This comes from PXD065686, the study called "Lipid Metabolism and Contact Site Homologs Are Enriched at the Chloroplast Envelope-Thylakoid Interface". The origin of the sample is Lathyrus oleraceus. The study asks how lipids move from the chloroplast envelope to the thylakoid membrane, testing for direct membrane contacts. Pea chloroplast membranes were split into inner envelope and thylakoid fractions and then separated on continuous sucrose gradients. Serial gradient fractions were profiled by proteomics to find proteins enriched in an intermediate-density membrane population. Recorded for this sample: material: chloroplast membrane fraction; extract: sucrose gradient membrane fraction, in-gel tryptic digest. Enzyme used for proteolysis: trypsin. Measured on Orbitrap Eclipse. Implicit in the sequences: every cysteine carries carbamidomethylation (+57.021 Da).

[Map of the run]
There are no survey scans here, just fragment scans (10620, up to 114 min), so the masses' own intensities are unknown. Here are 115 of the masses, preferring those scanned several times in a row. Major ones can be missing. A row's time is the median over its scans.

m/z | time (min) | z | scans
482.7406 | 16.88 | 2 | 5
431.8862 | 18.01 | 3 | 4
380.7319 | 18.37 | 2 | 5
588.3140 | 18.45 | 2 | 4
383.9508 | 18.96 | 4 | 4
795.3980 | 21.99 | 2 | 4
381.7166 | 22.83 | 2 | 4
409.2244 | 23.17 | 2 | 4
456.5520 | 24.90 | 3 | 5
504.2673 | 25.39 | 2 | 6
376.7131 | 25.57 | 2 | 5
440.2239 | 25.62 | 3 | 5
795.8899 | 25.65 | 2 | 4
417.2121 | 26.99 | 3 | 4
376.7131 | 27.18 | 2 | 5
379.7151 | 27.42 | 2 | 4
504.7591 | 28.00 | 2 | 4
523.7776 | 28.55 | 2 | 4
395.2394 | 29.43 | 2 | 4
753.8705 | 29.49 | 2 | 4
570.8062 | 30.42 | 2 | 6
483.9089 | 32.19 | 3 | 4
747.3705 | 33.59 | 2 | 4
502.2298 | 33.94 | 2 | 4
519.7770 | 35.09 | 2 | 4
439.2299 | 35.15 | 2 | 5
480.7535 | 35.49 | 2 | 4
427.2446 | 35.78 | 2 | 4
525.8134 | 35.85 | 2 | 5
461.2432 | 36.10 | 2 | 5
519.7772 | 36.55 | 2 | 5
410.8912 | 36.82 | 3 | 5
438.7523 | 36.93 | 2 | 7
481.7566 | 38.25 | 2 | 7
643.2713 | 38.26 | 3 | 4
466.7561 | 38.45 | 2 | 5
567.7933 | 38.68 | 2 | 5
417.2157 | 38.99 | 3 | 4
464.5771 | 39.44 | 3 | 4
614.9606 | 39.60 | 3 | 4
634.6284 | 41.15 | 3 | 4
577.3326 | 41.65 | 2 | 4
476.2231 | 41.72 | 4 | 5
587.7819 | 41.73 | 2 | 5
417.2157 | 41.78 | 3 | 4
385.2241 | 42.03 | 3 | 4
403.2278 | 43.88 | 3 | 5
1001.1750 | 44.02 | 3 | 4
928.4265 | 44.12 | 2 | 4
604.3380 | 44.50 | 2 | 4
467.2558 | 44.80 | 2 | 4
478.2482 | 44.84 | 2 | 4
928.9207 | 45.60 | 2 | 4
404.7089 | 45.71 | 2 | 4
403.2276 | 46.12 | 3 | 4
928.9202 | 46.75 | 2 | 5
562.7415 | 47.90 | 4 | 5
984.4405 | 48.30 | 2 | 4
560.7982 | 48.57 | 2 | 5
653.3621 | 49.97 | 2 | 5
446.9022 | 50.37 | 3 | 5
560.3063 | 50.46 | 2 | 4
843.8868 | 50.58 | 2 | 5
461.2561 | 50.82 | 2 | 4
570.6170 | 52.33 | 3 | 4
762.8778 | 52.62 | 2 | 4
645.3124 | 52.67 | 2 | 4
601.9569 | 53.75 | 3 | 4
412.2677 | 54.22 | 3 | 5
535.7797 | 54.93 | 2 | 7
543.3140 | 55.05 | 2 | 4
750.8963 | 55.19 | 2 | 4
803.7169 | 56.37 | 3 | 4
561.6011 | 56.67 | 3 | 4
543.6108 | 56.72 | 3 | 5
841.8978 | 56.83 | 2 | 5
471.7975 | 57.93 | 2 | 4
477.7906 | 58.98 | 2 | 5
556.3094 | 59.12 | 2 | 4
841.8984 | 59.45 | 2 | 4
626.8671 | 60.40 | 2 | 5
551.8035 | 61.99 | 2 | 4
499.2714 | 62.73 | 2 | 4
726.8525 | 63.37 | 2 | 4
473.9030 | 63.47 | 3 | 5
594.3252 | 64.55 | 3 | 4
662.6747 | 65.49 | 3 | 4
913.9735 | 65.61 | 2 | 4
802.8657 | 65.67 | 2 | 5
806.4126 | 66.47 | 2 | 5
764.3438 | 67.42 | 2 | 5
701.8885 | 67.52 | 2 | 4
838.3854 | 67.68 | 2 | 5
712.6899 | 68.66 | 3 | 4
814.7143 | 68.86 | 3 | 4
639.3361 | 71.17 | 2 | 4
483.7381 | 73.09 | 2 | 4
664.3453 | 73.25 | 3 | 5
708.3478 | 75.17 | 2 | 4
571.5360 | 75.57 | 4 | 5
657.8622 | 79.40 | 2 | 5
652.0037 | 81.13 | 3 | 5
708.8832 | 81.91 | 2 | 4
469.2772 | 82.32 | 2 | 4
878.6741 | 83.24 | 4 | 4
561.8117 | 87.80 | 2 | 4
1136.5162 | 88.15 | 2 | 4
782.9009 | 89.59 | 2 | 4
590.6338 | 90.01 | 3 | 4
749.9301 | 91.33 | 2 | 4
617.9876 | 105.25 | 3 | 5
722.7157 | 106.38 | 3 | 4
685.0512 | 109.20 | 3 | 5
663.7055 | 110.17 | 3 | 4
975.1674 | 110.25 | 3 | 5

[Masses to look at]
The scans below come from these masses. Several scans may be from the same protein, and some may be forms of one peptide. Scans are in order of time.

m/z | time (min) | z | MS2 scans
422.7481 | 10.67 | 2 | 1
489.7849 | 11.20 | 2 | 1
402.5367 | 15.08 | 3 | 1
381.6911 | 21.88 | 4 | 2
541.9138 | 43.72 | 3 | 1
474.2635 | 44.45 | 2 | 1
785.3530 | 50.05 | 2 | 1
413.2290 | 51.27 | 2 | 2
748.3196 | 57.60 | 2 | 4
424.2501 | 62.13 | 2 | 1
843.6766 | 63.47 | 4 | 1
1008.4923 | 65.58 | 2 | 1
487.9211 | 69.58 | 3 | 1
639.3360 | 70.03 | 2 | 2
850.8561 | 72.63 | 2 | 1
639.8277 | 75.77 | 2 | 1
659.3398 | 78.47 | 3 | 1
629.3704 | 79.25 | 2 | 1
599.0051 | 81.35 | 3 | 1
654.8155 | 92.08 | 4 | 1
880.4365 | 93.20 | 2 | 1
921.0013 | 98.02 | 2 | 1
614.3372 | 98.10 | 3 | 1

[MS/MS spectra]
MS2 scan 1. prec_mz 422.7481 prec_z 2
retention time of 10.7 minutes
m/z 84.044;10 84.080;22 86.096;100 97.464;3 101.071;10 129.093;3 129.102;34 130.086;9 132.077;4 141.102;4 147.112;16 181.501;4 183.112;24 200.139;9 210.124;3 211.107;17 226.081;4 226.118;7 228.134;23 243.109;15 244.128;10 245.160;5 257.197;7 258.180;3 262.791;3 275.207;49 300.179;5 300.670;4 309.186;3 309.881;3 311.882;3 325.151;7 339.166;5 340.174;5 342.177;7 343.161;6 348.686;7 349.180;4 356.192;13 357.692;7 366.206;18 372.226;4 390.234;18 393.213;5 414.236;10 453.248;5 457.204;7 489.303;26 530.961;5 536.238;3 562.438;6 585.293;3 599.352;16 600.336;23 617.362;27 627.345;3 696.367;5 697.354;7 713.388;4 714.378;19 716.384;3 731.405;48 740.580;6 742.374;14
Peptide call: LNQVDKK, probability 99%
Labelled peaks:
m/z 84.044;10[immonium Q-NH3] 84.080;22[immonium K-NH3] 86.096;100[immonium L/I] 97.464;3[n/a] 101.071;10[immonium Q] 129.093;3[n/a] 129.102;34[y1-H2O] 130.086;9[y1-NH3] 132.077;4[n/a] 141.102;4[n/a] 147.112;16[y1] 181.501;4[n/a] 183.112;24[n/a] 200.139;9[a2] 210.124;3[b2-H2O] 211.107;17[b2-NH3] 226.081;4[n/a] 226.118;7[n/a] 228.134;23[b2] 243.109;15[NQ internal] 244.128;10[DK internal] 245.160;5[n/a] 257.197;7[y2-H2O] 258.180;3[y2-NH3] 262.791;3[n/a] 275.207;49[y2] 300.179;5[y5-H2O(2+)] 300.670;4[y5-NH3(2+)] 309.186;3[y5(2+)] 309.881;3[n/a] 311.882;3[n/a] 325.151;7[n/a] 339.166;5[b3-NH3] 340.174;5[n/a] 342.177;7[NQV internal] 343.161;6[QVD internal] 348.686;7[n/a] 349.180;4[n/a] 356.192;13[b3] 357.692;7[y6-NH3(2+)] 366.206;18[y6(2+)] 372.226;4[y3-H2O] 390.234;18[y3] 393.213;5[n/a] 414.236;10[precursor-NH3(2+)] 453.248;5[n/a] 457.204;7[NQVD internal] 489.303;26[y4] 530.961;5[n/a] 536.238;3[n/a] 562.438;6[n/a] 585.293;3[n/a] 599.352;16[y5-H2O] 600.336;23[y5-NH3] 617.362;27[y5] 627.345;3[n/a] 696.367;5[n/a] 697.354;7[n/a] 713.388;4[y6-H2O] 714.378;19[y6-NH3] 716.384;3[n/a] 731.405;48[y6] 740.580;6[n/a] 742.374;14[n/a]

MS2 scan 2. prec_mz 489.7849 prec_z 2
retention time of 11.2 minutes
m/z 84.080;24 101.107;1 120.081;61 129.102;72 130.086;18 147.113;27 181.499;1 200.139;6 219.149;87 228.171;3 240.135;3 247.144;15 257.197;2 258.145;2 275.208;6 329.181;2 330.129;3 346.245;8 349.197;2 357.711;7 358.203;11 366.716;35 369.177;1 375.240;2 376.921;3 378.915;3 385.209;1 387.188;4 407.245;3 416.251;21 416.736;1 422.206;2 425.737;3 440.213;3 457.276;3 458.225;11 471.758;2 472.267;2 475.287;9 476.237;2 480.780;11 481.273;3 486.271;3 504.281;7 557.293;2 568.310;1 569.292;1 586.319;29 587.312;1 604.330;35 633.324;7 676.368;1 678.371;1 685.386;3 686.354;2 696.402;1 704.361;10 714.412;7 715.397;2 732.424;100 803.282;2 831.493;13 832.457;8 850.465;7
Peptide call: FVKEEAKK, probability 99%
Labelled peaks:
m/z 84.080;24[immonium K-NH3] 101.107;1[immonium K] 120.081;61[immonium F] 129.102;72[y1-H2O] 130.086;18[y1-NH3] 147.113;27[y1] 181.499;1[n/a] 200.139;6[AK internal] 219.149;87[a2] 228.171;3[VK internal] 240.135;3[KE-H2O internal] 247.144;15[b2] 257.197;2[y2-H2O] 258.145;2[KE internal] 275.208;6[y2] 329.181;2[EAK internal] 330.129;3[EEA internal] 346.245;8[y3] 349.197;2[n/a] 357.711;7[y6-H2O(2+)] 358.203;11[y6-NH3(2+)] 366.716;35[y6(2+)] 369.177;1[KEE-H2O internal] 375.240;2[b3] 376.921;3[n/a] 378.915;3[n/a] 385.209;1[n/a] 387.188;4[KEE internal] 407.245;3[y7-H2O(2+)] 416.251;21[y7(2+)] 416.736;1[b7(2+)] 422.206;2[n/a] 425.737;3[n/a] 440.213;3[n/a] 457.276;3[y4-H2O] 458.225;11[KEEA internal] 471.758;2[n/a] 472.267;2[n/a] 475.287;9[y4] 476.237;2[n/a] 480.780;11[precursor-H2O(2+)] 481.273;3[precursor-NH3(2+)] 486.271;3[b4-H2O] 504.281;7[b4] 557.293;2[n/a] 568.310;1[n/a] 569.292;1[n/a] 586.319;29[y5-H2O] 587.312;1[n/a] 604.330;35[y5] 633.324;7[b5] 676.368;1[a6] 678.371;1[n/a] 685.386;3[n/a] 686.354;2[b6-H2O] 696.402;1[n/a] 704.361;10[b6] 714.412;7[y6-H2O] 715.397;2[y6-NH3] 732.424;100[y6] 803.282;2[n/a] 831.493;13[y7] 832.457;8[b7] 850.465;7[n/a]

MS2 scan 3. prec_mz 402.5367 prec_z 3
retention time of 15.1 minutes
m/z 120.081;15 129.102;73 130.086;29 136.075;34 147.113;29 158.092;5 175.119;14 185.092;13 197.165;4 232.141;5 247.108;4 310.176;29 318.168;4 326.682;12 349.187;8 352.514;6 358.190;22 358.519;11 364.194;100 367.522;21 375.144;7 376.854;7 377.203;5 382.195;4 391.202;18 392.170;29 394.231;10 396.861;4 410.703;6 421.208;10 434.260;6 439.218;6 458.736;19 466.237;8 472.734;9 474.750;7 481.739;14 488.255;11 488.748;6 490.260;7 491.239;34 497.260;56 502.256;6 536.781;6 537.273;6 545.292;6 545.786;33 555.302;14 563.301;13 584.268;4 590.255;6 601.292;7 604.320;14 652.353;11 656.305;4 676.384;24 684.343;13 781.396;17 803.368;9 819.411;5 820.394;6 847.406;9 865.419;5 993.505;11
Peptide call: KDQTQ(deam)IVCGR, probability 55%; or KDQ(deam)TQIVCGR, probability 45%
The site of the modification is ambiguous.
Labelled peaks (best match):
m/z 120.081;15[n/a] 129.102;73[n/a] 130.086;29[n/a] 136.075;34[n/a] 147.113;29[n/a] 158.092;5[y1-NH3] 175.119;14[y1] 185.092;13[n/a] 197.165;4[n/a] 232.141;5[y2] 247.108;4[n/a] 310.176;29[n/a] 318.168;4[n/a] 326.682;12[n/a] 349.187;8[n/a] 352.514;6[n/a] 358.190;22[n/a] 358.519;11[n/a] 364.194;100[n/a] 367.522;21[n/a] 375.144;7[y3-NH3] 376.854;7[n/a] 377.203;5[n/a] 382.195;4[n/a] 391.202;18[n/a] 392.170;29[y3] 394.231;10[n/a] 396.861;4[precursor-NH3(3+)] 410.703;6[n/a] 421.208;10[n/a] 434.260;6[n/a] 439.218;6[n/a] 458.736;19[n/a] 466.237;8[n/a] 472.734;9[y8-H2O(2+)] 474.750;7[n/a] 481.739;14[y8(2+)] 488.255;11[n/a] 488.748;6[n/a] 490.260;7[n/a] 491.239;34[y4] 497.260;56[n/a] 502.256;6[n/a] 536.781;6[n/a] 537.273;6[n/a] 545.292;6[n/a] 545.786;33[n/a] 555.302;14[n/a] 563.301;13[n/a] 584.268;4[b5-H2O] 590.255;6[n/a] 601.292;7[n/a] 604.320;14[y5] 652.353;11[n/a] 656.305;4[n/a] 676.384;24[n/a] 684.343;13[n/a] 781.396;17[n/a] 803.368;9[n/a] 819.411;5[n/a] 820.394;6[n/a] 847.406;9[n/a] 865.419;5[n/a] 993.505;11[n/a]

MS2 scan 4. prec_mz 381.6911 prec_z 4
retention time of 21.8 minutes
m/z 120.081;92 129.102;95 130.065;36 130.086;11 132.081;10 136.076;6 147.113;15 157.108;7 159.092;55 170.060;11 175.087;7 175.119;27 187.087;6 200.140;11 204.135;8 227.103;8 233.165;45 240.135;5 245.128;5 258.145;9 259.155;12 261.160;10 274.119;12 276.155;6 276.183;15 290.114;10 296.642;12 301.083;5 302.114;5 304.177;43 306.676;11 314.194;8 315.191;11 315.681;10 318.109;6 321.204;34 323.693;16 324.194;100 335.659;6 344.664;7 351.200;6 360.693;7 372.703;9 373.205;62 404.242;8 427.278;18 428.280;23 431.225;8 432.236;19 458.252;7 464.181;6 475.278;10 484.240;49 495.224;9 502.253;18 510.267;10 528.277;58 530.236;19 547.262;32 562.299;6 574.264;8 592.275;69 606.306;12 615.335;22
Peptide call: RFQDWAKPGSM(ox)GK, probability 99%
Labelled peaks:
m/z 120.081;92[immonium F] 129.102;95[y1-H2O] 130.065;36[n/a] 130.086;11[y1-NH3] 132.081;10[n/a] 136.076;6[n/a] 147.113;15[y1] 157.108;7[n/a] 159.092;55[immonium W] 170.060;11[n/a] 175.087;7[n/a] 175.119;27[n/a] 187.087;6[n/a] 200.140;11[n/a] 204.135;8[y2] 227.103;8[n/a] 233.165;45[n/a] 240.135;5[n/a] 245.128;5[n/a] 258.145;9[n/a] 259.155;12[n/a] 261.160;10[n/a] 274.119;12[n/a] 276.155;6[n/a] 276.183;15[a2] 290.114;10[n/a] 296.642;12[y6(2+)] 301.083;5[n/a] 302.114;5[n/a] 304.177;43[b2] 306.676;11[n/a] 314.194;8[n/a] 315.191;11[n/a] 315.681;10[n/a] 318.109;6[n/a] 321.204;34[n/a] 323.693;16[n/a] 324.194;100[n/a] 335.659;6[n/a] 344.664;7[n/a] 351.200;6[n/a] 360.693;7[y7(2+)] 372.703;9[n/a] 373.205;62[n/a] 404.242;8[a3] 427.278;18[n/a] 428.280;23[n/a] 431.225;8[y5-CH4SO] 432.236;19[b3] 458.252;7[n/a] 464.181;6[n/a] 475.278;10[n/a] 484.240;49[n/a] 495.224;9[y5] 502.253;18[n/a] 510.267;10[n/a] 528.277;58[y6-CH4SO] 530.236;19[b4-NH3] 547.262;32[b4] 562.299;6[n/a] 574.264;8[y6-H2O] 592.275;69[y6] 606.306;12[n/a] 615.335;22[n/a]

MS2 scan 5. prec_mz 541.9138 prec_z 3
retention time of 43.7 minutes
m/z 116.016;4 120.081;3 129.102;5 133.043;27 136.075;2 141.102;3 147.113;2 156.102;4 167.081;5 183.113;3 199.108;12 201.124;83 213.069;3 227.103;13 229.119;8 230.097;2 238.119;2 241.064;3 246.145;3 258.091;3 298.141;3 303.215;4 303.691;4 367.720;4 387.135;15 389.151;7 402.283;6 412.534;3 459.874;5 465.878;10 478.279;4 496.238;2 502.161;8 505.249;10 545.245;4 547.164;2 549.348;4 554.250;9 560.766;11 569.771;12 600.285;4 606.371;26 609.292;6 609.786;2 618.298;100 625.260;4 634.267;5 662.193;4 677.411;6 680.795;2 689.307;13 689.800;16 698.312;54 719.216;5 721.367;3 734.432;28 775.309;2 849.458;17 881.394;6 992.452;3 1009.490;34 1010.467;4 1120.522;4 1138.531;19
Peptide call: DICPECDGAGFVRK, probability 99%
Labelled peaks:
m/z 116.016;4[n/a] 120.081;3[immonium F] 129.102;5[y1-H2O] 133.043;27[immonium C(cam)] 136.075;2[n/a] 141.102;3[n/a] 147.113;2[y1] 156.102;4[n/a] 167.081;5[n/a] 183.113;3[n/a] 199.108;12[PE-CO internal] 201.124;83[a2] 213.069;3[n/a] 227.103;13[PE internal] 229.119;8[b2] 230.097;2[CP-CO internal] 238.119;2[n/a] 241.064;3[n/a] 246.145;3[n/a] 258.091;3[CP internal] 298.141;3[n/a] 303.215;4[y2] 303.691;4[y5(2+)] 367.720;4[y7(2+)] 387.135;15[CPE internal] 389.151;7[b3] 402.283;6[y3] 412.534;3[y11(3+)] 459.874;5[n/a] 465.878;10[y12(3+)] 478.279;4[n/a] 496.238;2[n/a] 502.161;8[PECD internal] 505.249;10[y9(2+)] 545.245;4[n/a] 547.164;2[CPEC internal] 549.348;4[y4] 554.250;9[n/a] 560.766;11[y10-H2O(2+)] 569.771;12[y10(2+)] 600.285;4[n/a] 606.371;26[y5] 609.292;6[y11-H2O(2+)] 609.786;2[y11-NH3(2+)] 618.298;100[y11(2+)] 625.260;4[n/a] 634.267;5[n/a] 662.193;4[n/a] 677.411;6[y6] 680.795;2[n/a] 689.307;13[y12-H2O(2+)] 689.800;16[y12-NH3(2+)] 698.312;54[y12(2+)] 719.216;5[n/a] 721.367;3[n/a] 734.432;28[y7] 775.309;2[n/a] 849.458;17[y8] 881.394;6[n/a] 992.452;3[n/a] 1009.490;34[y9] 1010.467;4[n/a] 1120.522;4[y10-H2O] 1138.531;19[y10]

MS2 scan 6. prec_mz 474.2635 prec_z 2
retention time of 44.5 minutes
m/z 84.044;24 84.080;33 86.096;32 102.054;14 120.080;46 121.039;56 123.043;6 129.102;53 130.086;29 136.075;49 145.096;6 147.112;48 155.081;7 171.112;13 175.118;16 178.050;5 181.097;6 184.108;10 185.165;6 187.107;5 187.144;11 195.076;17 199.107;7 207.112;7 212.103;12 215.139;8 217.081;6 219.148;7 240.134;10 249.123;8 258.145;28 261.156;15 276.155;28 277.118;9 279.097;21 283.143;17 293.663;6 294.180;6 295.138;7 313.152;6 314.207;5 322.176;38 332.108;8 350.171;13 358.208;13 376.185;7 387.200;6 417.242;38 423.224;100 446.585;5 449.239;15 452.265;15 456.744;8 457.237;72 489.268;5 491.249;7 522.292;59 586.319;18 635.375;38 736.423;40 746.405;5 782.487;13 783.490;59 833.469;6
Peptide call: NPTLVFEK, probability 99%
Labelled peaks:
m/z 84.044;24[immonium E-H2O] 84.080;33[immonium K-NH3] 86.096;32[immonium L/I] 102.054;14[immonium E] 120.080;46[immonium F] 121.039;56[n/a] 123.043;6[n/a] 129.102;53[y1-H2O] 130.086;29[y1-NH3] 136.075;49[n/a] 145.096;6[n/a] 147.112;48[y1] 155.081;7[n/a] 171.112;13[PT-CO internal] 175.118;16[n/a] 178.050;5[n/a] 181.097;6[PT-H2O internal] 184.108;10[a2] 185.165;6[n/a] 187.107;5[n/a] 187.144;11[TL-CO internal] 195.076;17[b2-NH3] 199.107;7[PT internal] 207.112;7[n/a] 212.103;12[b2] 215.139;8[TL internal] 217.081;6[n/a] 219.148;7[n/a] 240.134;10[n/a] 249.123;8[FE-CO internal] 258.145;28[y2-H2O] 261.156;15[n/a] 276.155;28[y2] 277.118;9[FE internal] 279.097;21[n/a] 283.143;17[n/a] 293.663;6[n/a] 294.180;6[n/a] 295.138;7[b3-H2O] 313.152;6[b3] 314.207;5[TLV internal] 322.176;38[n/a] 332.108;8[n/a] 350.171;13[n/a] 358.208;13[n/a] 376.185;7[VFE internal] 387.200;6[n/a] 417.242;38[y7(2+)] 423.224;100[y3] 446.585;5[n/a] 449.239;15[n/a] 452.265;15[n/a] 456.744;8[n/a] 457.237;72[n/a] 489.268;5[LVFE internal] 491.249;7[n/a] 522.292;59[y4] 586.319;18[n/a] 635.375;38[y5] 736.423;40[y6] 746.405;5[n/a] 782.487;13[n/a] 783.490;59[n/a] 833.469;6[y7]

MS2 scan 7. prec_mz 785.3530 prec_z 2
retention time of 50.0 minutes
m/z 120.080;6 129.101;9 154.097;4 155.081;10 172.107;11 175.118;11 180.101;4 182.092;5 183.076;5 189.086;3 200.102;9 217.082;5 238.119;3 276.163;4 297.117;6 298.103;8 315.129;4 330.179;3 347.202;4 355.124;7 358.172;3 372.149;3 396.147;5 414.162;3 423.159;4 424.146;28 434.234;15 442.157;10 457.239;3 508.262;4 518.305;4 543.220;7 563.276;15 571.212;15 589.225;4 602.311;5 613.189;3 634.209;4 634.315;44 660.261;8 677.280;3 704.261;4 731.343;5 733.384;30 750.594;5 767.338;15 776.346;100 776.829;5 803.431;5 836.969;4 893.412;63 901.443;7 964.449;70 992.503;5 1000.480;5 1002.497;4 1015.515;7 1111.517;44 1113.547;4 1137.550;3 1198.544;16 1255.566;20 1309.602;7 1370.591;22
Peptide call: QADGSFACVAESATR, probability 99%
Labelled peaks:
m/z 120.080;6[immonium F] 129.101;9[n/a] 154.097;4[n/a] 155.081;10[n/a] 172.107;11[a2] 175.118;11[y1] 180.101;4[n/a] 182.092;5[b2-H2O] 183.076;5[b2-NH3] 189.086;3[ES-CO internal] 200.102;9[b2] 217.082;5[ES internal] 238.119;3[n/a] 276.163;4[y2] 297.117;6[b3-H2O] 298.103;8[b3-NH3] 315.129;4[b3] 330.179;3[y3-NH3] 347.202;4[y3] 355.124;7[b4-NH3] 358.172;3[n/a] 372.149;3[b4] 396.147;5[n/a] 414.162;3[n/a] 423.159;4[n/a] 424.146;28[n/a] 434.234;15[y4] 442.157;10[b5-NH3] 457.239;3[n/a] 508.262;4[n/a] 518.305;4[n/a] 543.220;7[n/a] 563.276;15[y5] 571.212;15[n/a] 589.225;4[b6-NH3] 602.311;5[n/a] 613.189;3[n/a] 634.209;4[n/a] 634.315;44[y6] 660.261;8[b7-NH3] 677.280;3[b7] 704.261;4[n/a] 731.343;5[n/a] 733.384;30[y7] 750.594;5[n/a] 767.338;15[n/a] 776.346;100[precursor-H2O(2+)] 776.829;5[precursor-NH3(2+)] 803.431;5[n/a] 836.969;4[n/a] 893.412;63[y8] 901.443;7[n/a] 964.449;70[y9] 992.503;5[n/a] 1000.480;5[n/a] 1002.497;4[n/a] 1015.515;7[n/a] 1111.517;44[y10] 1113.547;4[n/a] 1137.550;3[n/a] 1198.544;16[y11] 1255.566;20[y12] 1309.602;7[n/a] 1370.591;22[y13]

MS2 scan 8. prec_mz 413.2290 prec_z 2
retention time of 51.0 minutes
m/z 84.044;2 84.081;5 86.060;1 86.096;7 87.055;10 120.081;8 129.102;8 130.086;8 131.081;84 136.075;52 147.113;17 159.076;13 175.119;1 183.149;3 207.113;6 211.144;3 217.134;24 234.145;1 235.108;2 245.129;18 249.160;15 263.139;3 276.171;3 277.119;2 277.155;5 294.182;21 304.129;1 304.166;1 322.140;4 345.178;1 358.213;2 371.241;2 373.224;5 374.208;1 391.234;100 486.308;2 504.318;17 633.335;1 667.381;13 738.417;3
Peptide call: SAYLPFK, probability 99%
Labelled peaks:
m/z 84.044;2[n/a] 84.081;5[immonium K-NH3] 86.060;1[n/a] 86.096;7[immonium L/I] 87.055;10[n/a] 120.081;8[immonium F] 129.102;8[y1-H2O] 130.086;8[y1-NH3] 131.081;84[a2] 136.075;52[immonium Y] 147.113;17[y1] 159.076;13[b2] 175.119;1[n/a] 183.149;3[LP-CO internal] 207.113;6[AY-CO internal] 211.144;3[LP internal] 217.134;24[PF-CO internal] 234.145;1[n/a] 235.108;2[AY internal] 245.129;18[PF internal] 249.160;15[n/a] 263.139;3[n/a] 276.171;3[y2-H2O] 277.119;2[n/a] 277.155;5[y2-NH3] 294.182;21[y2] 304.129;1[b3-H2O] 304.166;1[n/a] 322.140;4[b3] 345.178;1[n/a] 358.213;2[LPF internal] 371.241;2[n/a] 373.224;5[y3-H2O] 374.208;1[y3-NH3] 391.234;100[y3] 486.308;2[y4-H2O] 504.318;17[y4] 633.335;1[n/a] 667.381;13[y5] 738.417;3[y6]

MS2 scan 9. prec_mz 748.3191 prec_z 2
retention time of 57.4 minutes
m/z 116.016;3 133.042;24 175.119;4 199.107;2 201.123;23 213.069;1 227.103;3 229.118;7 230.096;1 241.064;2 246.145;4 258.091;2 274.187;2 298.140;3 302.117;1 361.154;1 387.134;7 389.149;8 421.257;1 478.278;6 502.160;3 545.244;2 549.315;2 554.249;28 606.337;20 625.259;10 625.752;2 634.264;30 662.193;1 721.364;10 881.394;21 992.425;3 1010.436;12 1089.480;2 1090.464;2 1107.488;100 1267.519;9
Compared with scan 5, this peptide measures about 128.10 Da lighter. The peaks in common include that scan's b2 and b3. Shifted by that mass: that scan's y2 to 175.12 (y1 here), y3 to 274.19 (y2 here), y4 to 421.26 (y3 here), y5 to 478.28 (y4 here), y6 to 549.32 (y5 here).
Peptide call: DICPECDGAGFVR, probability 99%
Labelled peaks:
m/z 116.016;3[n/a] 133.042;24[immonium C(cam)] 175.119;4[y1] 199.107;2[PE-CO internal] 201.123;23[a2] 213.069;1[n/a] 227.103;3[PE internal] 229.118;7[b2] 230.096;1[CP-CO internal] 241.064;2[n/a] 246.145;4[n/a] 258.091;2[CP internal] 274.187;2[y2] 298.140;3[n/a] 302.117;1[n/a] 361.154;1[a3] 387.134;7[CPE internal] 389.149;8[b3] 421.257;1[y3] 478.278;6[y4] 502.160;3[PECD internal] 545.244;2[y10-H2O(2+)] 549.315;2[y5] 554.249;28[y10(2+)] 606.337;20[y6] 625.259;10[y11-H2O(2+)] 625.752;2[y11-NH3(2+)] 634.264;30[y11(2+)] 662.193;1[n/a] 721.364;10[y7] 881.394;21[y8] 992.425;3[y9-H2O] 1010.436;12[y9] 1089.480;2[y10-H2O] 1090.464;2[y10-NH3] 1107.488;100[y10] 1267.519;9[y11]

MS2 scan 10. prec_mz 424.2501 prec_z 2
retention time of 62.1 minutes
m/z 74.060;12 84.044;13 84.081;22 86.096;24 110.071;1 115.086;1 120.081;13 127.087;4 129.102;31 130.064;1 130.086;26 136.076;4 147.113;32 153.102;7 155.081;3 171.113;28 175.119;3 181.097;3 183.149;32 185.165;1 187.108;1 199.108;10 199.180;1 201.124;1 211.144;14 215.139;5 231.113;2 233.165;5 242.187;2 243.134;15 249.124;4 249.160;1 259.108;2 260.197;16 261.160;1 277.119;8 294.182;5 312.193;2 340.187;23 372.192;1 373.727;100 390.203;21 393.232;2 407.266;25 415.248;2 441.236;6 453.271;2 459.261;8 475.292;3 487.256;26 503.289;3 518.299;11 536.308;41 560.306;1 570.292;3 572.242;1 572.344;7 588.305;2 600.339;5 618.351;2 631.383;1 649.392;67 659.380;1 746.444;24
Peptide call: TPLEFLK, probability 99%
Labelled peaks:
m/z 74.060;12[a1] 84.044;13[immonium E-H2O] 84.081;22[immonium K-NH3] 86.096;24[immonium L/I] 110.071;1[n/a] 115.086;1[n/a] 120.081;13[immonium F] 127.087;4[n/a] 129.102;31[y1-H2O] 130.064;1[n/a] 130.086;26[y1-NH3] 136.076;4[n/a] 147.113;32[y1] 153.102;7[n/a] 155.081;3[n/a] 171.113;28[a2] 175.119;3[n/a] 181.097;3[b2-H2O] 183.149;32[PL-CO internal] 185.165;1[n/a] 187.108;1[n/a] 199.108;10[b2] 199.180;1[n/a] 201.124;1[n/a] 211.144;14[PL internal] 215.139;5[LE-CO internal] 231.113;2[n/a] 233.165;5[FL-CO internal] 242.187;2[y2-H2O] 243.134;15[LE internal] 249.124;4[EF-CO internal] 249.160;1[n/a] 259.108;2[EF-H2O internal] 260.197;16[y2] 261.160;1[FL internal] 277.119;8[EF internal] 294.182;5[b3-H2O] 312.193;2[b3] 340.187;23[PLE internal] 372.192;1[LEF-H2O internal] 373.727;100[y6(2+)] 390.203;21[LEF internal] 393.232;2[n/a] 407.266;25[y3] 415.248;2[precursor-H2O(2+)] 441.236;6[b4] 453.271;2[n/a] 459.261;8[n/a] 475.292;3[n/a] 487.256;26[PLEF internal] 503.289;3[LEFL internal] 518.299;11[y4-H2O] 536.308;41[y4] 560.306;1[a5] 570.292;3[b5-H2O] 572.242;1[n/a] 572.344;7[n/a] 588.305;2[b5] 600.339;5[PLEFL internal] 618.351;2[n/a] 631.383;1[y5-H2O] 649.392;67[y5] 659.380;1[n/a] 746.444;24[y6]

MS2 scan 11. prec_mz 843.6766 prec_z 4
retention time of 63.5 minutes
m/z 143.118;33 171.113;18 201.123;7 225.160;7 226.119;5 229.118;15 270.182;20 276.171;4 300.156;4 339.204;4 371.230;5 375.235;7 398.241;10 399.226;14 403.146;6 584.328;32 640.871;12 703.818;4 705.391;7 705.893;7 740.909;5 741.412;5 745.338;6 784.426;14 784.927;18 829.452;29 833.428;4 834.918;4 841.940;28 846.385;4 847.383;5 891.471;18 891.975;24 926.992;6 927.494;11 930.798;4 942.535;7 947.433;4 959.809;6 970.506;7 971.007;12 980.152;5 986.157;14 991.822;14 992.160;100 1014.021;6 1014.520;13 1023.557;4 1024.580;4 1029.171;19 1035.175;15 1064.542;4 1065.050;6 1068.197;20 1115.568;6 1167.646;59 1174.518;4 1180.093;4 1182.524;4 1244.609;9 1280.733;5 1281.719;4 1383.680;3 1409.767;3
Peptide call: AVVEPSSSKEETTSSAVDSAELPQLPNKDISR, probability 99%
Labelled peaks:
m/z 143.118;33[a2] 171.113;18[b2] 201.123;7[IS internal] 225.160;7[n/a] 226.119;5[PQ internal] 229.118;15[VE internal] 270.182;20[b3] 276.171;4[n/a] 300.156;4[n/a] 339.204;4[LPQ internal] 371.230;5[a4] 375.235;7[y3] 398.241;10[n/a] 399.226;14[b4] 403.146;6[DSAE internal] 584.328;32[y10(2+)] 640.871;12[y11(2+)] 703.818;4[n/a] 705.391;7[y12(2+)] 705.893;7[y12(2+) iso1] 740.909;5[y13(2+)] 741.412;5[y13(2+) iso1] 745.338;6[n/a] 784.426;14[y14(2+)] 784.927;18[y14(2+) iso1] 829.452;29[y7] 833.428;4[y15-NH3(2+)] 834.918;4[n/a] 841.940;28[y15(2+)] 846.385;4[n/a] 847.383;5[n/a] 891.471;18[y16(2+)] 891.975;24[y16(2+) iso1] 926.992;6[y17(2+)] 927.494;11[y17(2+) iso1] 930.798;4[n/a] 942.535;7[y8] 947.433;4[n/a] 959.809;6[n/a] 970.506;7[y18(2+)] 971.007;12[y18(2+) iso1] 980.152;5[n/a] 986.157;14[n/a] 991.822;14[y28(3+)] 992.160;100[n/a] 1014.021;6[y19(2+)] 1014.520;13[b10] 1023.557;4[n/a] 1024.580;4[n/a] 1029.171;19[n/a] 1035.175;15[n/a] 1064.542;4[y20(2+)] 1065.050;6[y20(2+) iso1] 1068.197;20[n/a] 1115.568;6[n/a] 1167.646;59[y10] 1174.518;4[n/a] 1180.093;4[n/a] 1182.524;4[n/a] 1244.609;9[b12] 1280.733;5[y11] 1281.719;4[n/a] 1383.680;3[n/a] 1409.767;3[y12]

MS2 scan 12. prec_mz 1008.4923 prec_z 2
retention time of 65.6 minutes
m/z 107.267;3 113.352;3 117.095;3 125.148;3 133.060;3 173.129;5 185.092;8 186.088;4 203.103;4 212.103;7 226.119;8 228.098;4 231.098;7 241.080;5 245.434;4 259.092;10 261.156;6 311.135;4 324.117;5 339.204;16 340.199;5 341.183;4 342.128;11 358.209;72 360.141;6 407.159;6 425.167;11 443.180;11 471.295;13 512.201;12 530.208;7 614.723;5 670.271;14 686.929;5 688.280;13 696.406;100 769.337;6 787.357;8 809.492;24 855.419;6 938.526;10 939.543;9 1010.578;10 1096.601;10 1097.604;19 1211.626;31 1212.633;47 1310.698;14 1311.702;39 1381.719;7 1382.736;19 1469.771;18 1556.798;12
Peptide call: EETTSSAVDSAELPQLPNK, probability 99%
Labelled peaks:
m/z 107.267;3[n/a] 113.352;3[n/a] 117.095;3[n/a] 125.148;3[n/a] 133.060;3[n/a] 173.129;5[n/a] 185.092;8[TT-H2O internal] 186.088;4[n/a] 203.103;4[TT internal] 212.103;7[PN internal] 226.119;8[PQ internal] 228.098;4[n/a] 231.098;7[a2] 241.080;5[b2-H2O] 245.434;4[n/a] 259.092;10[b2] 261.156;6[y2] 311.135;4[n/a] 324.117;5[n/a] 339.204;16[LPQ internal] 340.199;5[y3-H2O] 341.183;4[y3-NH3] 342.128;11[b3-H2O] 358.209;72[y3] 360.141;6[b3] 407.159;6[n/a] 425.167;11[n/a] 443.180;11[b4-H2O] 471.295;13[y4] 512.201;12[n/a] 530.208;7[b5-H2O] 614.723;5[n/a] 670.271;14[n/a] 686.929;5[n/a] 688.280;13[b7-H2O] 696.406;100[y6] 769.337;6[n/a] 787.357;8[b8-H2O] 809.492;24[y7] 855.419;6[n/a] 938.526;10[y8] 939.543;9[n/a] 1010.578;10[n/a] 1096.601;10[y10] 1097.604;19[n/a] 1211.626;31[y11] 1212.633;47[n/a] 1310.698;14[y12] 1311.702;39[n/a] 1381.719;7[n/a] 1382.736;19[n/a] 1469.771;18[n/a] 1556.798;12[n/a]

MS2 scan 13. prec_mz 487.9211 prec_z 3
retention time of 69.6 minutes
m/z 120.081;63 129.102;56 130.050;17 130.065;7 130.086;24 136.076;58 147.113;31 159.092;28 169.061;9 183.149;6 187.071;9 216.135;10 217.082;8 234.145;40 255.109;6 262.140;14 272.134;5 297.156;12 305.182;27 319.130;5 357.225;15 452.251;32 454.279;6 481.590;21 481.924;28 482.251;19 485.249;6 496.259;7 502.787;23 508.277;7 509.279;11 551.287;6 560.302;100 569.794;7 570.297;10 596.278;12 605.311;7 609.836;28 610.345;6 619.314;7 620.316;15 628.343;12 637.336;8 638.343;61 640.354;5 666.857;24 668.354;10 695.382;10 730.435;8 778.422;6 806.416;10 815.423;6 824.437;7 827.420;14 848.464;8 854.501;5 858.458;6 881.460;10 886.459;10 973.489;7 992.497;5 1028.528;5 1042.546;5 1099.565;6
Peptide call: Q(deam)GGVDRPLWFASK, probability 99%
Labelled peaks:
m/z 120.081;63[immonium F] 129.102;56[y1-H2O] 130.050;17[n/a] 130.065;7[n/a] 130.086;24[y1-NH3] 136.076;58[n/a] 147.113;31[y1] 159.092;28[immonium W] 169.061;9[b2-H2O] 183.149;6[n/a] 187.071;9[b2] 216.135;10[y2-H2O] 217.082;8[n/a] 234.145;40[y2] 255.109;6[n/a] 262.140;14[n/a] 272.134;5[DR internal] 297.156;12[n/a] 305.182;27[y3] 319.130;5[n/a] 357.225;15[n/a] 452.251;32[y4] 454.279;6[n/a] 481.590;21[n/a] 481.924;28[n/a] 482.251;19[n/a] 485.249;6[n/a] 496.259;7[n/a] 502.787;23[y8(2+)] 508.277;7[n/a] 509.279;11[n/a] 551.287;6[n/a] 560.302;100[y9(2+)] 569.794;7[n/a] 570.297;10[n/a] 596.278;12[b6-H2O] 605.311;7[n/a] 609.836;28[y10(2+)] 610.345;6[n/a] 619.314;7[n/a] 620.316;15[y5-H2O] 628.343;12[n/a] 637.336;8[n/a] 638.343;61[y11(2+)] 640.354;5[n/a] 666.857;24[y12(2+)] 668.354;10[n/a] 695.382;10[n/a] 730.435;8[n/a] 778.422;6[n/a] 806.416;10[b8-H2O] 815.423;6[n/a] 824.437;7[n/a] 827.420;14[n/a] 848.464;8[y7] 854.501;5[n/a] 858.458;6[n/a] 881.460;10[n/a] 886.459;10[n/a] 973.489;7[n/a] 992.497;5[b9-H2O] 1028.528;5[n/a] 1042.546;5[n/a] 1099.565;6[n/a]

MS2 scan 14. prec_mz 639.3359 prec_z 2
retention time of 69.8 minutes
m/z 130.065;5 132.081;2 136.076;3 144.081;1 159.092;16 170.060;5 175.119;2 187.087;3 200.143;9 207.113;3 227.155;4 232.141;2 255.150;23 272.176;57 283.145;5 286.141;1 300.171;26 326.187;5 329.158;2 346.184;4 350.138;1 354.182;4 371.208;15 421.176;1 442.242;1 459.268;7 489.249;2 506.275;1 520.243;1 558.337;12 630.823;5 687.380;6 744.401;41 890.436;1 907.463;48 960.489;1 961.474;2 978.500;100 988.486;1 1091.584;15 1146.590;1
Peptide call: WLAYGEVINGR, probability 99%
Labelled peaks:
m/z 130.065;5[n/a] 132.081;2[n/a] 136.076;3[immonium Y] 144.081;1[n/a] 159.092;16[immonium W] 170.060;5[n/a] 175.119;2[y1] 187.087;3[n/a] 200.143;9[n/a] 207.113;3[n/a] 227.155;4[n/a] 232.141;2[y2] 255.150;23[n/a] 272.176;57[a2] 283.145;5[n/a] 286.141;1[GEV internal] 300.171;26[b2] 326.187;5[n/a] 329.158;2[y3-NH3] 346.184;4[y3] 350.138;1[YGE internal] 354.182;4[n/a] 371.208;15[b3] 421.176;1[AYGE internal] 442.242;1[y4-NH3] 459.268;7[y4] 489.249;2[n/a] 506.275;1[n/a] 520.243;1[n/a] 558.337;12[y5] 630.823;5[precursor-NH3(2+)] 687.380;6[y6] 744.401;41[y7] 890.436;1[y8-NH3] 907.463;48[y8] 960.489;1[y9-H2O] 961.474;2[y9-NH3] 978.500;100[y9] 988.486;1[n/a] 1091.584;15[y10] 1146.590;1[n/a]

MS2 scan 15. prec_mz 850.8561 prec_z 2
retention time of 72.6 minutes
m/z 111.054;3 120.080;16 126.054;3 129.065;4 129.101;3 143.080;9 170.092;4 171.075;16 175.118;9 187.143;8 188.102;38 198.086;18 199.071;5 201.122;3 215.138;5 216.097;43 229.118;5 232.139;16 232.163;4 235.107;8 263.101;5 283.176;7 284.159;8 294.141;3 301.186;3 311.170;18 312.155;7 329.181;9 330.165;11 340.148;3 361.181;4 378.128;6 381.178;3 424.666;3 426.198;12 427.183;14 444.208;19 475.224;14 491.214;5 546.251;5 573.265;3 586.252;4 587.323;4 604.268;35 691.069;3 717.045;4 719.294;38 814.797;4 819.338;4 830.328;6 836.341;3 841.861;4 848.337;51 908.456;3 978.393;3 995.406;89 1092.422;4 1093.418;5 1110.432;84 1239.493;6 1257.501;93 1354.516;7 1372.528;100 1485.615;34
Peptide call: NTLDFDFEDENEGR, probability 99%
Labelled peaks:
m/z 111.054;3[n/a] 120.080;16[immonium F] 126.054;3[n/a] 129.065;4[n/a] 129.101;3[n/a] 143.080;9[n/a] 170.092;4[n/a] 171.075;16[n/a] 175.118;9[y1] 187.143;8[TL-CO internal] 188.102;38[a2] 198.086;18[b2-H2O] 199.071;5[b2-NH3] 201.122;3[LD-CO internal] 215.138;5[TL internal] 216.097;43[b2] 229.118;5[LD internal] 232.139;16[y2] 232.163;4[n/a] 235.107;8[DF-CO internal] 263.101;5[DF internal] 283.176;7[n/a] 284.159;8[n/a] 294.141;3[n/a] 301.186;3[a3] 311.170;18[b3-H2O] 312.155;7[b3-NH3] 329.181;9[b3] 330.165;11[TLD internal] 340.148;3[n/a] 361.181;4[y3] 378.128;6[DFD internal] 381.178;3[n/a] 424.666;3[n/a] 426.198;12[b4-H2O] 427.183;14[b4-NH3] 444.208;19[b4] 475.224;14[y4] 491.214;5[LDFD internal] 546.251;5[n/a] 573.265;3[b5-H2O] 586.252;4[y5-H2O] 587.323;4[n/a] 604.268;35[y5] 691.069;3[n/a] 717.045;4[n/a] 719.294;38[y6] 814.797;4[n/a] 819.338;4[n/a] 830.328;6[y7-H2O] 836.341;3[b7-NH3] 841.861;4[n/a] 848.337;51[y7] 908.456;3[n/a] 978.393;3[n/a] 995.406;89[y8] 1092.422;4[y9-H2O] 1093.418;5[n/a] 1110.432;84[y9] 1239.493;6[y10-H2O] 1257.501;93[y10] 1354.516;7[y11-H2O] 1372.528;100[y11] 1485.615;34[y12]

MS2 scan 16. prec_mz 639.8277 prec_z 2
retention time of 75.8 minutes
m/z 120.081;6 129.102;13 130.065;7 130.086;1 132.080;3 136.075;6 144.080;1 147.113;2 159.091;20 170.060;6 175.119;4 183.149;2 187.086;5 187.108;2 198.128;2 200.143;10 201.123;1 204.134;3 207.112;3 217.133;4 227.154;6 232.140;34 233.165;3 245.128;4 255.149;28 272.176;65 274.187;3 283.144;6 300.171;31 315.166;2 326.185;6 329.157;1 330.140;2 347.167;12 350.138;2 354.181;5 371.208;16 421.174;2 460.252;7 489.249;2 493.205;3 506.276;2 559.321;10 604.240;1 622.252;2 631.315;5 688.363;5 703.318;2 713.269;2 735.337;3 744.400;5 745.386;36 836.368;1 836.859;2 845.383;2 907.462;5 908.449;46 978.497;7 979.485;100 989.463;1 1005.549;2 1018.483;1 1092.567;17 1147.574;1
Against scan 14, the neutral mass is about 0.98 Da heavier. The peaks in common include that scan's b2, b3, y1 and y2. Shifted by that mass: scan 14's y3 to 347.17, y4 to 460.25, y5 to 559.32, y6 to 688.36, y7 to 745.39.
Peptide call: WLAYGEVIN(deam)GR, probability 99%
Labelled peaks:
m/z 120.081;6[n/a] 129.102;13[n/a] 130.065;7[n/a] 130.086;1[n/a] 132.080;3[n/a] 136.075;6[immonium Y] 144.080;1[n/a] 147.113;2[n/a] 159.091;20[immonium W] 170.060;6[n/a] 175.119;4[y1] 183.149;2[n/a] 187.086;5[n/a] 187.108;2[n/a] 198.128;2[n/a] 200.143;10[n/a] 201.123;1[n/a] 204.134;3[n/a] 207.112;3[n/a] 217.133;4[n/a] 227.154;6[n/a] 232.140;34[y2] 233.165;3[n/a] 245.128;4[n/a] 255.149;28[n/a] 272.176;65[a2] 274.187;3[n/a] 283.144;6[n/a] 300.171;31[b2] 315.166;2[n/a] 326.185;6[n/a] 329.157;1[y3-H2O] 330.140;2[y3-NH3] 347.167;12[y3] 350.138;2[n/a] 354.181;5[n/a] 371.208;16[b3] 421.174;2[AYGE internal] 460.252;7[y4] 489.249;2[n/a] 493.205;3[n/a] 506.276;2[n/a] 559.321;10[y5] 604.240;1[n/a] 622.252;2[n/a] 631.315;5[precursor-NH3(2+)] 688.363;5[y6] 703.318;2[n/a] 713.269;2[n/a] 735.337;3[n/a] 744.400;5[n/a] 745.386;36[y7] 836.368;1[n/a] 836.859;2[n/a] 845.383;2[n/a] 907.462;5[n/a] 908.449;46[y8] 978.497;7[n/a] 979.485;100[y9] 989.463;1[n/a] 1005.549;2[n/a] 1018.483;1[n/a] 1092.567;17[y10] 1147.574;1[n/a]

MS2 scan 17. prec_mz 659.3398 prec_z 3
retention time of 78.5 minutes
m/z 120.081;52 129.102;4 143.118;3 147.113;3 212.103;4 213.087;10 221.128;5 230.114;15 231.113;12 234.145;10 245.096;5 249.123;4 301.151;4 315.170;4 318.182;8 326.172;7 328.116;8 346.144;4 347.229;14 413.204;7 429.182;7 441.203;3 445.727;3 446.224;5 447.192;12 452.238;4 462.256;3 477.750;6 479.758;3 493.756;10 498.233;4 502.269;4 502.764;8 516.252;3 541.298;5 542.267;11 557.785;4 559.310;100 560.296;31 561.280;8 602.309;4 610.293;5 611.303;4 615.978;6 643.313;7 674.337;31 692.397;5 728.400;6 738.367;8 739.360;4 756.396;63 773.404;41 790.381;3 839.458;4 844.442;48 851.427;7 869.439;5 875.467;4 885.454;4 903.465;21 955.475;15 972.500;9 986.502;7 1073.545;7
Peptide call: IPM(ox)TTPVFTQAVDPDLSK, probability 99%
Labelled peaks:
m/z 120.081;52[immonium F] 129.102;4[y1-H2O] 143.118;3[n/a] 147.113;3[y1] 212.103;4[TQ-H2O internal] 213.087;10[DP internal] 221.128;5[FT-CO internal] 230.114;15[TQ internal] 231.113;12[FT-H2O internal] 234.145;10[y2] 245.096;5[PM(ox) internal] 249.123;4[FT internal] 301.151;4[TQA internal] 315.170;4[n/a] 318.182;8[n/a] 326.172;7[PDL internal] 328.116;8[DPD internal] 346.144;4[PM(ox)T internal] 347.229;14[y3] 413.204;7[PDLS internal] 429.182;7[n/a] 441.203;3[n/a] 445.727;3[n/a] 446.224;5[n/a] 447.192;12[PM(ox)TT internal] 452.238;4[n/a] 462.256;3[y4] 477.750;6[y9-H2O(2+)] 479.758;3[n/a] 493.756;10[n/a] 498.233;4[n/a] 502.269;4[n/a] 502.764;8[n/a] 516.252;3[n/a] 541.298;5[y5-H2O] 542.267;11[b5-H2O] 557.785;4[n/a] 559.310;100[y5] 560.296;31[n/a] 561.280;8[n/a] 602.309;4[n/a] 610.293;5[n/a] 611.303;4[n/a] 615.978;6[n/a] 643.313;7[PM(ox)TTPV internal] 674.337;31[y6] 692.397;5[b7-CH4SO] 728.400;6[a7] 738.367;8[n/a] 739.360;4[n/a] 756.396;63[b7] 773.404;41[y7] 790.381;3[n/a] 839.458;4[n/a] 844.442;48[y8] 851.427;7[n/a] 869.439;5[n/a] 875.467;4[a8] 885.454;4[b8-H2O] 903.465;21[b8] 955.475;15[y9-NH3] 972.500;9[y9] 986.502;7[b9-H2O] 1073.545;7[y10]

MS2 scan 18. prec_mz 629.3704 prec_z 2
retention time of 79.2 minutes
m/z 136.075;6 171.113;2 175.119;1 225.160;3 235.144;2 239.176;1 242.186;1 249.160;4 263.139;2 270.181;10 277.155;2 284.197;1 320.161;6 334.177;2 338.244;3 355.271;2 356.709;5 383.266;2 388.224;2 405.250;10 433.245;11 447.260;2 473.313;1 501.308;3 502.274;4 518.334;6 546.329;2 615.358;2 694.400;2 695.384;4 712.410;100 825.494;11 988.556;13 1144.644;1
Peptide call: LGVYIPLGGVNR, probability 99%
Labelled peaks:
m/z 136.075;6[immonium Y] 171.113;2[b2] 175.119;1[y1] 225.160;3[n/a] 235.144;2[VY-CO internal] 239.176;1[n/a] 242.186;1[a3] 249.160;4[YI-CO internal] 263.139;2[VY internal] 270.181;10[b3] 277.155;2[YI internal] 284.197;1[n/a] 320.161;6[GVY internal] 334.177;2[n/a] 338.244;3[n/a] 355.271;2[n/a] 356.709;5[y7(2+)] 383.266;2[n/a] 388.224;2[n/a] 405.250;10[a4] 433.245;11[b4] 447.260;2[n/a] 473.313;1[n/a] 501.308;3[n/a] 502.274;4[y5] 518.334;6[a5] 546.329;2[b5] 615.358;2[y6] 694.400;2[n/a] 695.384;4[y7-NH3] 712.410;100[y7] 825.494;11[y8] 988.556;13[y9] 1144.644;1[y11]

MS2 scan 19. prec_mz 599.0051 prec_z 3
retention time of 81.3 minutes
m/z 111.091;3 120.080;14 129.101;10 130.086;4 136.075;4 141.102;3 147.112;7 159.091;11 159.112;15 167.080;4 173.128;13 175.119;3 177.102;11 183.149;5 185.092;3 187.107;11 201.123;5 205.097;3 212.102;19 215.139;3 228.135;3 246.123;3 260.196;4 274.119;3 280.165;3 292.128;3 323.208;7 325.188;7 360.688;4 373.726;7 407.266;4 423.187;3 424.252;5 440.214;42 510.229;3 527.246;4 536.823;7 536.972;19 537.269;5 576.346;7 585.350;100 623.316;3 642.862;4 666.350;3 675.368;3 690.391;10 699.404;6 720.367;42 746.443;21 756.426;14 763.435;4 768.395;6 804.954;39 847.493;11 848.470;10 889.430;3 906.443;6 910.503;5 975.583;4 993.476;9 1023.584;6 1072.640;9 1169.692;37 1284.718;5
Relative to scan 10, the neutral mass is about 947.51 Da heavier. Recurring here: scan 10's y1, y2, y3, y6 and y6(2+).
Peptide call: VSPNIDPPKTPLEFLK, probability 99%
Labelled peaks:
m/z 111.091;3[n/a] 120.080;14[immonium F] 129.101;10[y1-H2O] 130.086;4[y1-NH3] 136.075;4[n/a] 141.102;3[n/a] 147.112;7[y1] 159.091;11[n/a] 159.112;15[a2] 167.080;4[SP-H2O internal] 173.128;13[n/a] 175.119;3[n/a] 177.102;11[n/a] 183.149;5[n/a] 185.092;3[SP internal] 187.107;11[b2] 201.123;5[n/a] 205.097;3[n/a] 212.102;19[PN internal] 215.139;3[n/a] 228.135;3[NI internal] 246.123;3[n/a] 260.196;4[y2] 274.119;3[n/a] 280.165;3[n/a] 292.128;3[n/a] 323.208;7[PPK internal] 325.188;7[PNI internal] 360.688;4[n/a] 373.726;7[y6(2+)] 407.266;4[y3] 423.187;3[n/a] 424.252;5[y7(2+)] 440.214;42[PNID internal] 510.229;3[n/a] 527.246;4[n/a] 536.823;7[y9(2+)] 536.972;19[y14(3+)] 537.269;5[PNIDP internal] 576.346;7[y10-H2O(2+)] 585.350;100[y10(2+)] 623.316;3[n/a] 642.862;4[y11(2+)] 666.350;3[n/a] 675.368;3[n/a] 690.391;10[y12-H2O(2+)] 699.404;6[y12(2+)] 720.367;42[n/a] 746.443;21[y6] 756.426;14[y13(2+)] 763.435;4[n/a] 768.395;6[n/a] 804.954;39[y14(2+)] 847.493;11[y7] 848.470;10[y15(2+)] 889.430;3[n/a] 906.443;6[n/a] 910.503;5[n/a] 975.583;4[y8] 993.476;9[n/a] 1023.584;6[n/a] 1072.640;9[y9] 1169.692;37[y10] 1284.718;5[y11]

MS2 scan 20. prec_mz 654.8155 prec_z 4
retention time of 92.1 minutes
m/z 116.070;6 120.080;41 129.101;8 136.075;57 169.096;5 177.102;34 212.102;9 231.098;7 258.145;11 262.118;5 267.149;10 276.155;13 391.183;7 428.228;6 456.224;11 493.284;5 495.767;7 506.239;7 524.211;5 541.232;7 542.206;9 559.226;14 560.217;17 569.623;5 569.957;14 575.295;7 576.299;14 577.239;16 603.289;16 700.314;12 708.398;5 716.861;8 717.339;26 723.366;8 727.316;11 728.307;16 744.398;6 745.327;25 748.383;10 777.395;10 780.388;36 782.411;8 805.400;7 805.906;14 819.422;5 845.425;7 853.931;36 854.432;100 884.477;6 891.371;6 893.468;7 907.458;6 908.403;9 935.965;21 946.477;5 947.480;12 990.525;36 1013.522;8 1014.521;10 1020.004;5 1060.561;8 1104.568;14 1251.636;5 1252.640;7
Peptide call: GFGGSGNPAYPGGPFFNPLGFGKDEK at M+2, probability 99%
Labelled peaks:
m/z 116.070;6[n/a] 120.080;41[immonium F] 129.101;8[y1-H2O] 136.075;57[immonium Y] 169.096;5[PA internal] 177.102;34[a2] 212.102;9[NP internal] 231.098;7[n/a] 258.145;11[y2-H2O] 262.118;5[b3] 267.149;10[n/a] 276.155;13[y2] 391.183;7[y3] 428.228;6[n/a] 456.224;11[PGGPF internal] 493.284;5[n/a] 495.767;7[y9(2+)] 506.239;7[PFFN internal] 524.211;5[n/a] 541.232;7[n/a] 542.206;9[n/a] 559.226;14[b7-H2O] 560.217;17[n/a] 569.623;5[y16(3+)] 569.957;14[y16(3+) iso1] 575.295;7[n/a] 576.299;14[y5] 577.239;16[b7] 603.289;16[y24(4+)] 700.314;12[n/a] 708.398;5[n/a] 716.861;8[n/a] 717.339;26[n/a] 723.366;8[y6] 727.316;11[b9-H2O] 728.307;16[b9-NH3] 744.398;6[n/a] 745.327;25[b9] 748.383;10[y13(2+)] 777.395;10[n/a] 780.388;36[y7] 782.411;8[n/a] 805.400;7[y15(2+)] 805.906;14[y15(2+) iso1] 819.422;5[n/a] 845.425;7[y16-NH3(2+)] 853.931;36[y16(2+)] 854.432;100[y16(2+) iso1] 884.477;6[n/a] 891.371;6[b10-NH3] 893.468;7[y8] 907.458;6[n/a] 908.403;9[n/a] 935.965;21[n/a] 946.477;5[n/a] 947.480;12[n/a] 990.525;36[y9] 1013.522;8[n/a] 1014.521;10[n/a] 1020.004;5[n/a] 1060.561;8[n/a] 1104.568;14[y10] 1251.636;5[y11] 1252.640;7[y11 iso1]

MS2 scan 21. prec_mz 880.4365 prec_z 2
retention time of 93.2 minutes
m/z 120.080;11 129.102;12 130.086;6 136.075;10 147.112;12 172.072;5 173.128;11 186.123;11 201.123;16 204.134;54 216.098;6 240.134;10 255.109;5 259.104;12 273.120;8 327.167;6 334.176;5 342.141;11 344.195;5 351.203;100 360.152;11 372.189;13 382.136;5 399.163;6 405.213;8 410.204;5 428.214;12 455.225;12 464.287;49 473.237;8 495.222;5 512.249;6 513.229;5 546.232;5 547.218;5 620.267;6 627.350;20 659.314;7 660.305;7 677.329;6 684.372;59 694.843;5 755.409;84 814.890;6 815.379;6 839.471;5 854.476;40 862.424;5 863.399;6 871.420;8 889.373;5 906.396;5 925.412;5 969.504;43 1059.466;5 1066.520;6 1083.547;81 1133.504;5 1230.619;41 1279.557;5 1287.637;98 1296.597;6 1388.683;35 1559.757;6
Peptide call: LSGNTGFNDVAGYIFGK, probability 99%
Labelled peaks:
m/z 120.080;11[immonium F] 129.102;12[y1-H2O] 130.086;6[y1-NH3] 136.075;10[immonium Y] 147.112;12[y1] 172.072;5[GN internal] 173.128;11[a2] 186.123;11[y2-H2O] 201.123;16[b2] 204.134;54[y2] 216.098;6[NT internal] 240.134;10[b3-H2O] 255.109;5[GNT-H2O internal] 259.104;12[SGN internal] 273.120;8[GNT internal] 327.167;6[n/a] 334.176;5[y3-NH3] 342.141;11[n/a] 344.195;5[a4] 351.203;100[y3] 360.152;11[SGNT internal] 372.189;13[b4] 382.136;5[n/a] 399.163;6[n/a] 405.213;8[AGYI internal] 410.204;5[n/a] 428.214;12[n/a] 455.225;12[b5-H2O] 464.287;49[y4] 473.237;8[b5] 495.222;5[n/a] 512.249;6[b6-H2O] 513.229;5[b6-NH3] 546.232;5[n/a] 547.218;5[n/a] 620.267;6[n/a] 627.350;20[y5] 659.314;7[b7-H2O] 660.305;7[b7-NH3] 677.329;6[b7] 684.372;59[y6] 694.843;5[y13(2+)] 755.409;84[y7] 814.890;6[y16-H2O(2+)] 815.379;6[y16-NH3(2+)] 839.471;5[n/a] 854.476;40[y8] 862.424;5[n/a] 863.399;6[n/a] 871.420;8[n/a] 889.373;5[b9-NH3] 906.396;5[b9] 925.412;5[n/a] 969.504;43[y9] 1059.466;5[b11-NH3] 1066.520;6[y10-NH3] 1083.547;81[y10] 1133.504;5[n/a] 1230.619;41[y11] 1279.557;5[b13-NH3] 1287.637;98[y12] 1296.597;6[b13] 1388.683;35[y13] 1559.757;6[y15]

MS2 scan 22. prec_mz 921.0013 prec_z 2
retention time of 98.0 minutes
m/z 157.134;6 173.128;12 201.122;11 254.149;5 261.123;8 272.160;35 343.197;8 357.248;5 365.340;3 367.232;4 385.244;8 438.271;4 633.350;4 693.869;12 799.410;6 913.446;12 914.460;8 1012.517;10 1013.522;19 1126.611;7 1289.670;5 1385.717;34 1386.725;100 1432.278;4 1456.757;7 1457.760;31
Peptide call: TVAIAPYIVNYSGAVFR, probability 90%
Labelled peaks:
m/z 157.134;6[n/a] 173.128;12[a2] 201.122;11[b2] 254.149;5[b3-H2O] 261.123;8[PY internal] 272.160;35[b3] 343.197;8[n/a] 357.248;5[a4] 365.340;3[n/a] 367.232;4[b4-H2O] 385.244;8[b4] 438.271;4[b5-H2O] 633.350;4[n/a] 693.869;12[n/a] 799.410;6[y7] 913.446;12[y8] 914.460;8[n/a] 1012.517;10[y9] 1013.522;19[n/a] 1126.611;7[n/a] 1289.670;5[n/a] 1385.717;34[y12] 1386.725;100[n/a] 1432.278;4[n/a] 1456.757;7[y13] 1457.760;31[n/a]

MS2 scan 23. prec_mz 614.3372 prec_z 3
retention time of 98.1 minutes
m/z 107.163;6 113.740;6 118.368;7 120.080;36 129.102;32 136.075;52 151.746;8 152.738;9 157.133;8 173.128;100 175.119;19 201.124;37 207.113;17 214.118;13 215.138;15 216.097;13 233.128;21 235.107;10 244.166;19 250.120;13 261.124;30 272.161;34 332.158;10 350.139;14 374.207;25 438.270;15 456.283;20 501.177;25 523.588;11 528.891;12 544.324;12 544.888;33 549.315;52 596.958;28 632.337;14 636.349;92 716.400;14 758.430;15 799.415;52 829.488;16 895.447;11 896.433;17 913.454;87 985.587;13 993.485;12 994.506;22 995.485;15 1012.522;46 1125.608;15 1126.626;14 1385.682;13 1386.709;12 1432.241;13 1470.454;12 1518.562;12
Same neutral mass as scan 22, at another charge and at about the same time. Recurring here: scan 22's b2, b3, y7, y8 and y9.
Peptide call: TVAIAPYIVNYSGAVFR, probability 99%
Labelled peaks:
m/z 107.163;6[n/a] 113.740;6[n/a] 118.368;7[n/a] 120.080;36[immonium F] 129.102;32[n/a] 136.075;52[immonium Y] 151.746;8[n/a] 152.738;9[n/a] 157.133;8[n/a] 173.128;100[a2] 175.119;19[y1] 201.124;37[b2] 207.113;17[n/a] 214.118;13[VN internal] 215.138;15[n/a] 216.097;13[SGA internal] 233.128;21[PY-CO internal] 235.107;10[n/a] 244.166;19[a3] 250.120;13[n/a] 261.124;30[PY internal] 272.161;34[b3] 332.158;10[n/a] 350.139;14[n/a] 374.207;25[PYI internal] 438.270;15[b5-H2O] 456.283;20[b5] 501.177;25[n/a] 523.588;11[n/a] 528.891;12[n/a] 544.324;12[n/a] 544.888;33[n/a] 549.315;52[y5] 596.958;28[n/a] 632.337;14[n/a] 636.349;92[y6] 716.400;14[b7] 758.430;15[n/a] 799.415;52[y7] 829.488;16[b8] 895.447;11[y8-H2O] 896.433;17[y8-NH3] 913.454;87[y8] 985.587;13[n/a] 993.485;12[n/a] 994.506;22[y9-H2O] 995.485;15[n/a] 1012.522;46[y9] 1125.608;15[y10] 1126.626;14[n/a] 1385.682;13[n/a] 1386.709;12[n/a] 1432.241;13[n/a] 1470.454;12[n/a] 1518.562;12[n/a]

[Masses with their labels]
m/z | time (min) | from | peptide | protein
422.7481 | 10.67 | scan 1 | LNQVDKK | Uncharacterized protein (A0A9D5B563)
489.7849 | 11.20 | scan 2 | FVKEEAKK | Transmembrane protein (A0A9D4X5Q5)
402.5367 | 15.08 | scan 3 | KDQTQ(deam)IVCGR (site uncertain) | Uncharacterized protein (A0A9D5B563)
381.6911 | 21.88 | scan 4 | RFQDWAKPGSM(ox)GK | lhca3
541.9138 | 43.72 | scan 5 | DICPECDGAGFVRK | Uncharacterized protein (A0A9D5B563)
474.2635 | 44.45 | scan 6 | NPTLVFEK | Small ribosomal subunit protein bS1c (A0A9D5BN94)
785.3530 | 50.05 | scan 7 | QADGSFACVAESATR | Protein LOW PSII ACCUMULATION 3 (A0A9D4W0I5)
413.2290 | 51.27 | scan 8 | SAYLPFK | SECY
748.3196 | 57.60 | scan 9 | DICPECDGAGFVR | Uncharacterized protein (A0A9D5B563)
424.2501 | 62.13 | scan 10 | TPLEFLK | ATP synthase subunit delta', mitochondrial (Q41000)
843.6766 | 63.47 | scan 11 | AVVEPSSSKEETTSSAVDSAELPQLPNKDISR | Thioredoxin-like protein HCF164, chloroplastic (A0A9D4YHQ4)
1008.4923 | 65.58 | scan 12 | EETTSSAVDSAELPQLPNK | Thioredoxin-like protein HCF164, chloroplastic (A0A9D4YHQ4)
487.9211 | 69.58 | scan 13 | Q(deam)GGVDRPLWFASK | lhca3
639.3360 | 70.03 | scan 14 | WLAYGEVINGR | lhca3
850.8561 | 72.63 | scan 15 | NTLDFDFEDENEGR | Protein LOW PSII ACCUMULATION 3 (A0A9D4W0I5)
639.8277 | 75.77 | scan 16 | WLAYGEVIN(deam)GR | lhca3
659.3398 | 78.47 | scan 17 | IPM(ox)TTPVFTQAVDPDLSK | SOUL heme-binding family protein (A0A9D5BA31)
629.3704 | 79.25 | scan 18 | LGVYIPLGGVNR | SECY
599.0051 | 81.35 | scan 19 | VSPNIDPPKTPLEFLK | ATP synthase subunit delta', mitochondrial (Q41000)
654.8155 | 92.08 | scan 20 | GFGGSGNPAYPGGPFFNPLGFGKDEK at M+2 | lhca3
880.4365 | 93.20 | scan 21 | LSGNTGFNDVAGYIFGK | SOUL heme-binding family protein (A0A9D5BA31)
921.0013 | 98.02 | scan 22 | TVAIAPYIVNYSGAVFR | Protein LOW PSII ACCUMULATION 3 (A0A9D4W0I5)
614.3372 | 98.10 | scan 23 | TVAIAPYIVNYSGAVFR | Protein LOW PSII ACCUMULATION 3 (A0A9D4W0I5)

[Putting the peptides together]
- Scans 1, 3, 5 and 9: 4 peptides of Uncharacterized protein (KIW84_034425, A0A9D5B563). These scans cover residues 111-124, 136-145 and 152-158 of its 158 residues.
- Scans 4, 13, 14, 16 and 20: 4 peptides of Chlorophyll a-b binding protein 3, chloroplastic (lhca3, Q32904). These scans cover residues 50-62, 97-107, 172-184 and 193-218 of its 275 residues.
- Scans 7, 15, 22 and 23: 3 peptides of Protein LOW PSII ACCUMULATION 3 (KIW84_076939, A0A9D4W0I5). These scans cover residues 189-202, 284-300 and 312-326 of its 377 residues.
- Scans 8 and 18: 2 peptides of Preprotein translocase subunit SECY, chloroplastic (SECY, Q9XQU4). These scans cover residues 132-143 and 351-357 of its 527 residues.
- Scans 10 and 19: 2 peptides of ATP synthase subunit delta', mitochondrial (Q41000). These scans cover residues 39-54 of its 197 residues.
- Scans 11 and 12: 2 peptides of Thioredoxin-like protein HCF164, chloroplastic (KIW84_024809, A0A9D4YHQ4). These scans cover residues 64-95 of its 260 residues.
- Scans 17 and 21: 2 peptides of SOUL heme-binding family protein (KIW84_010657, A0A9D5BA31). These scans cover residues 250-266 and 273-290 of its 390 residues.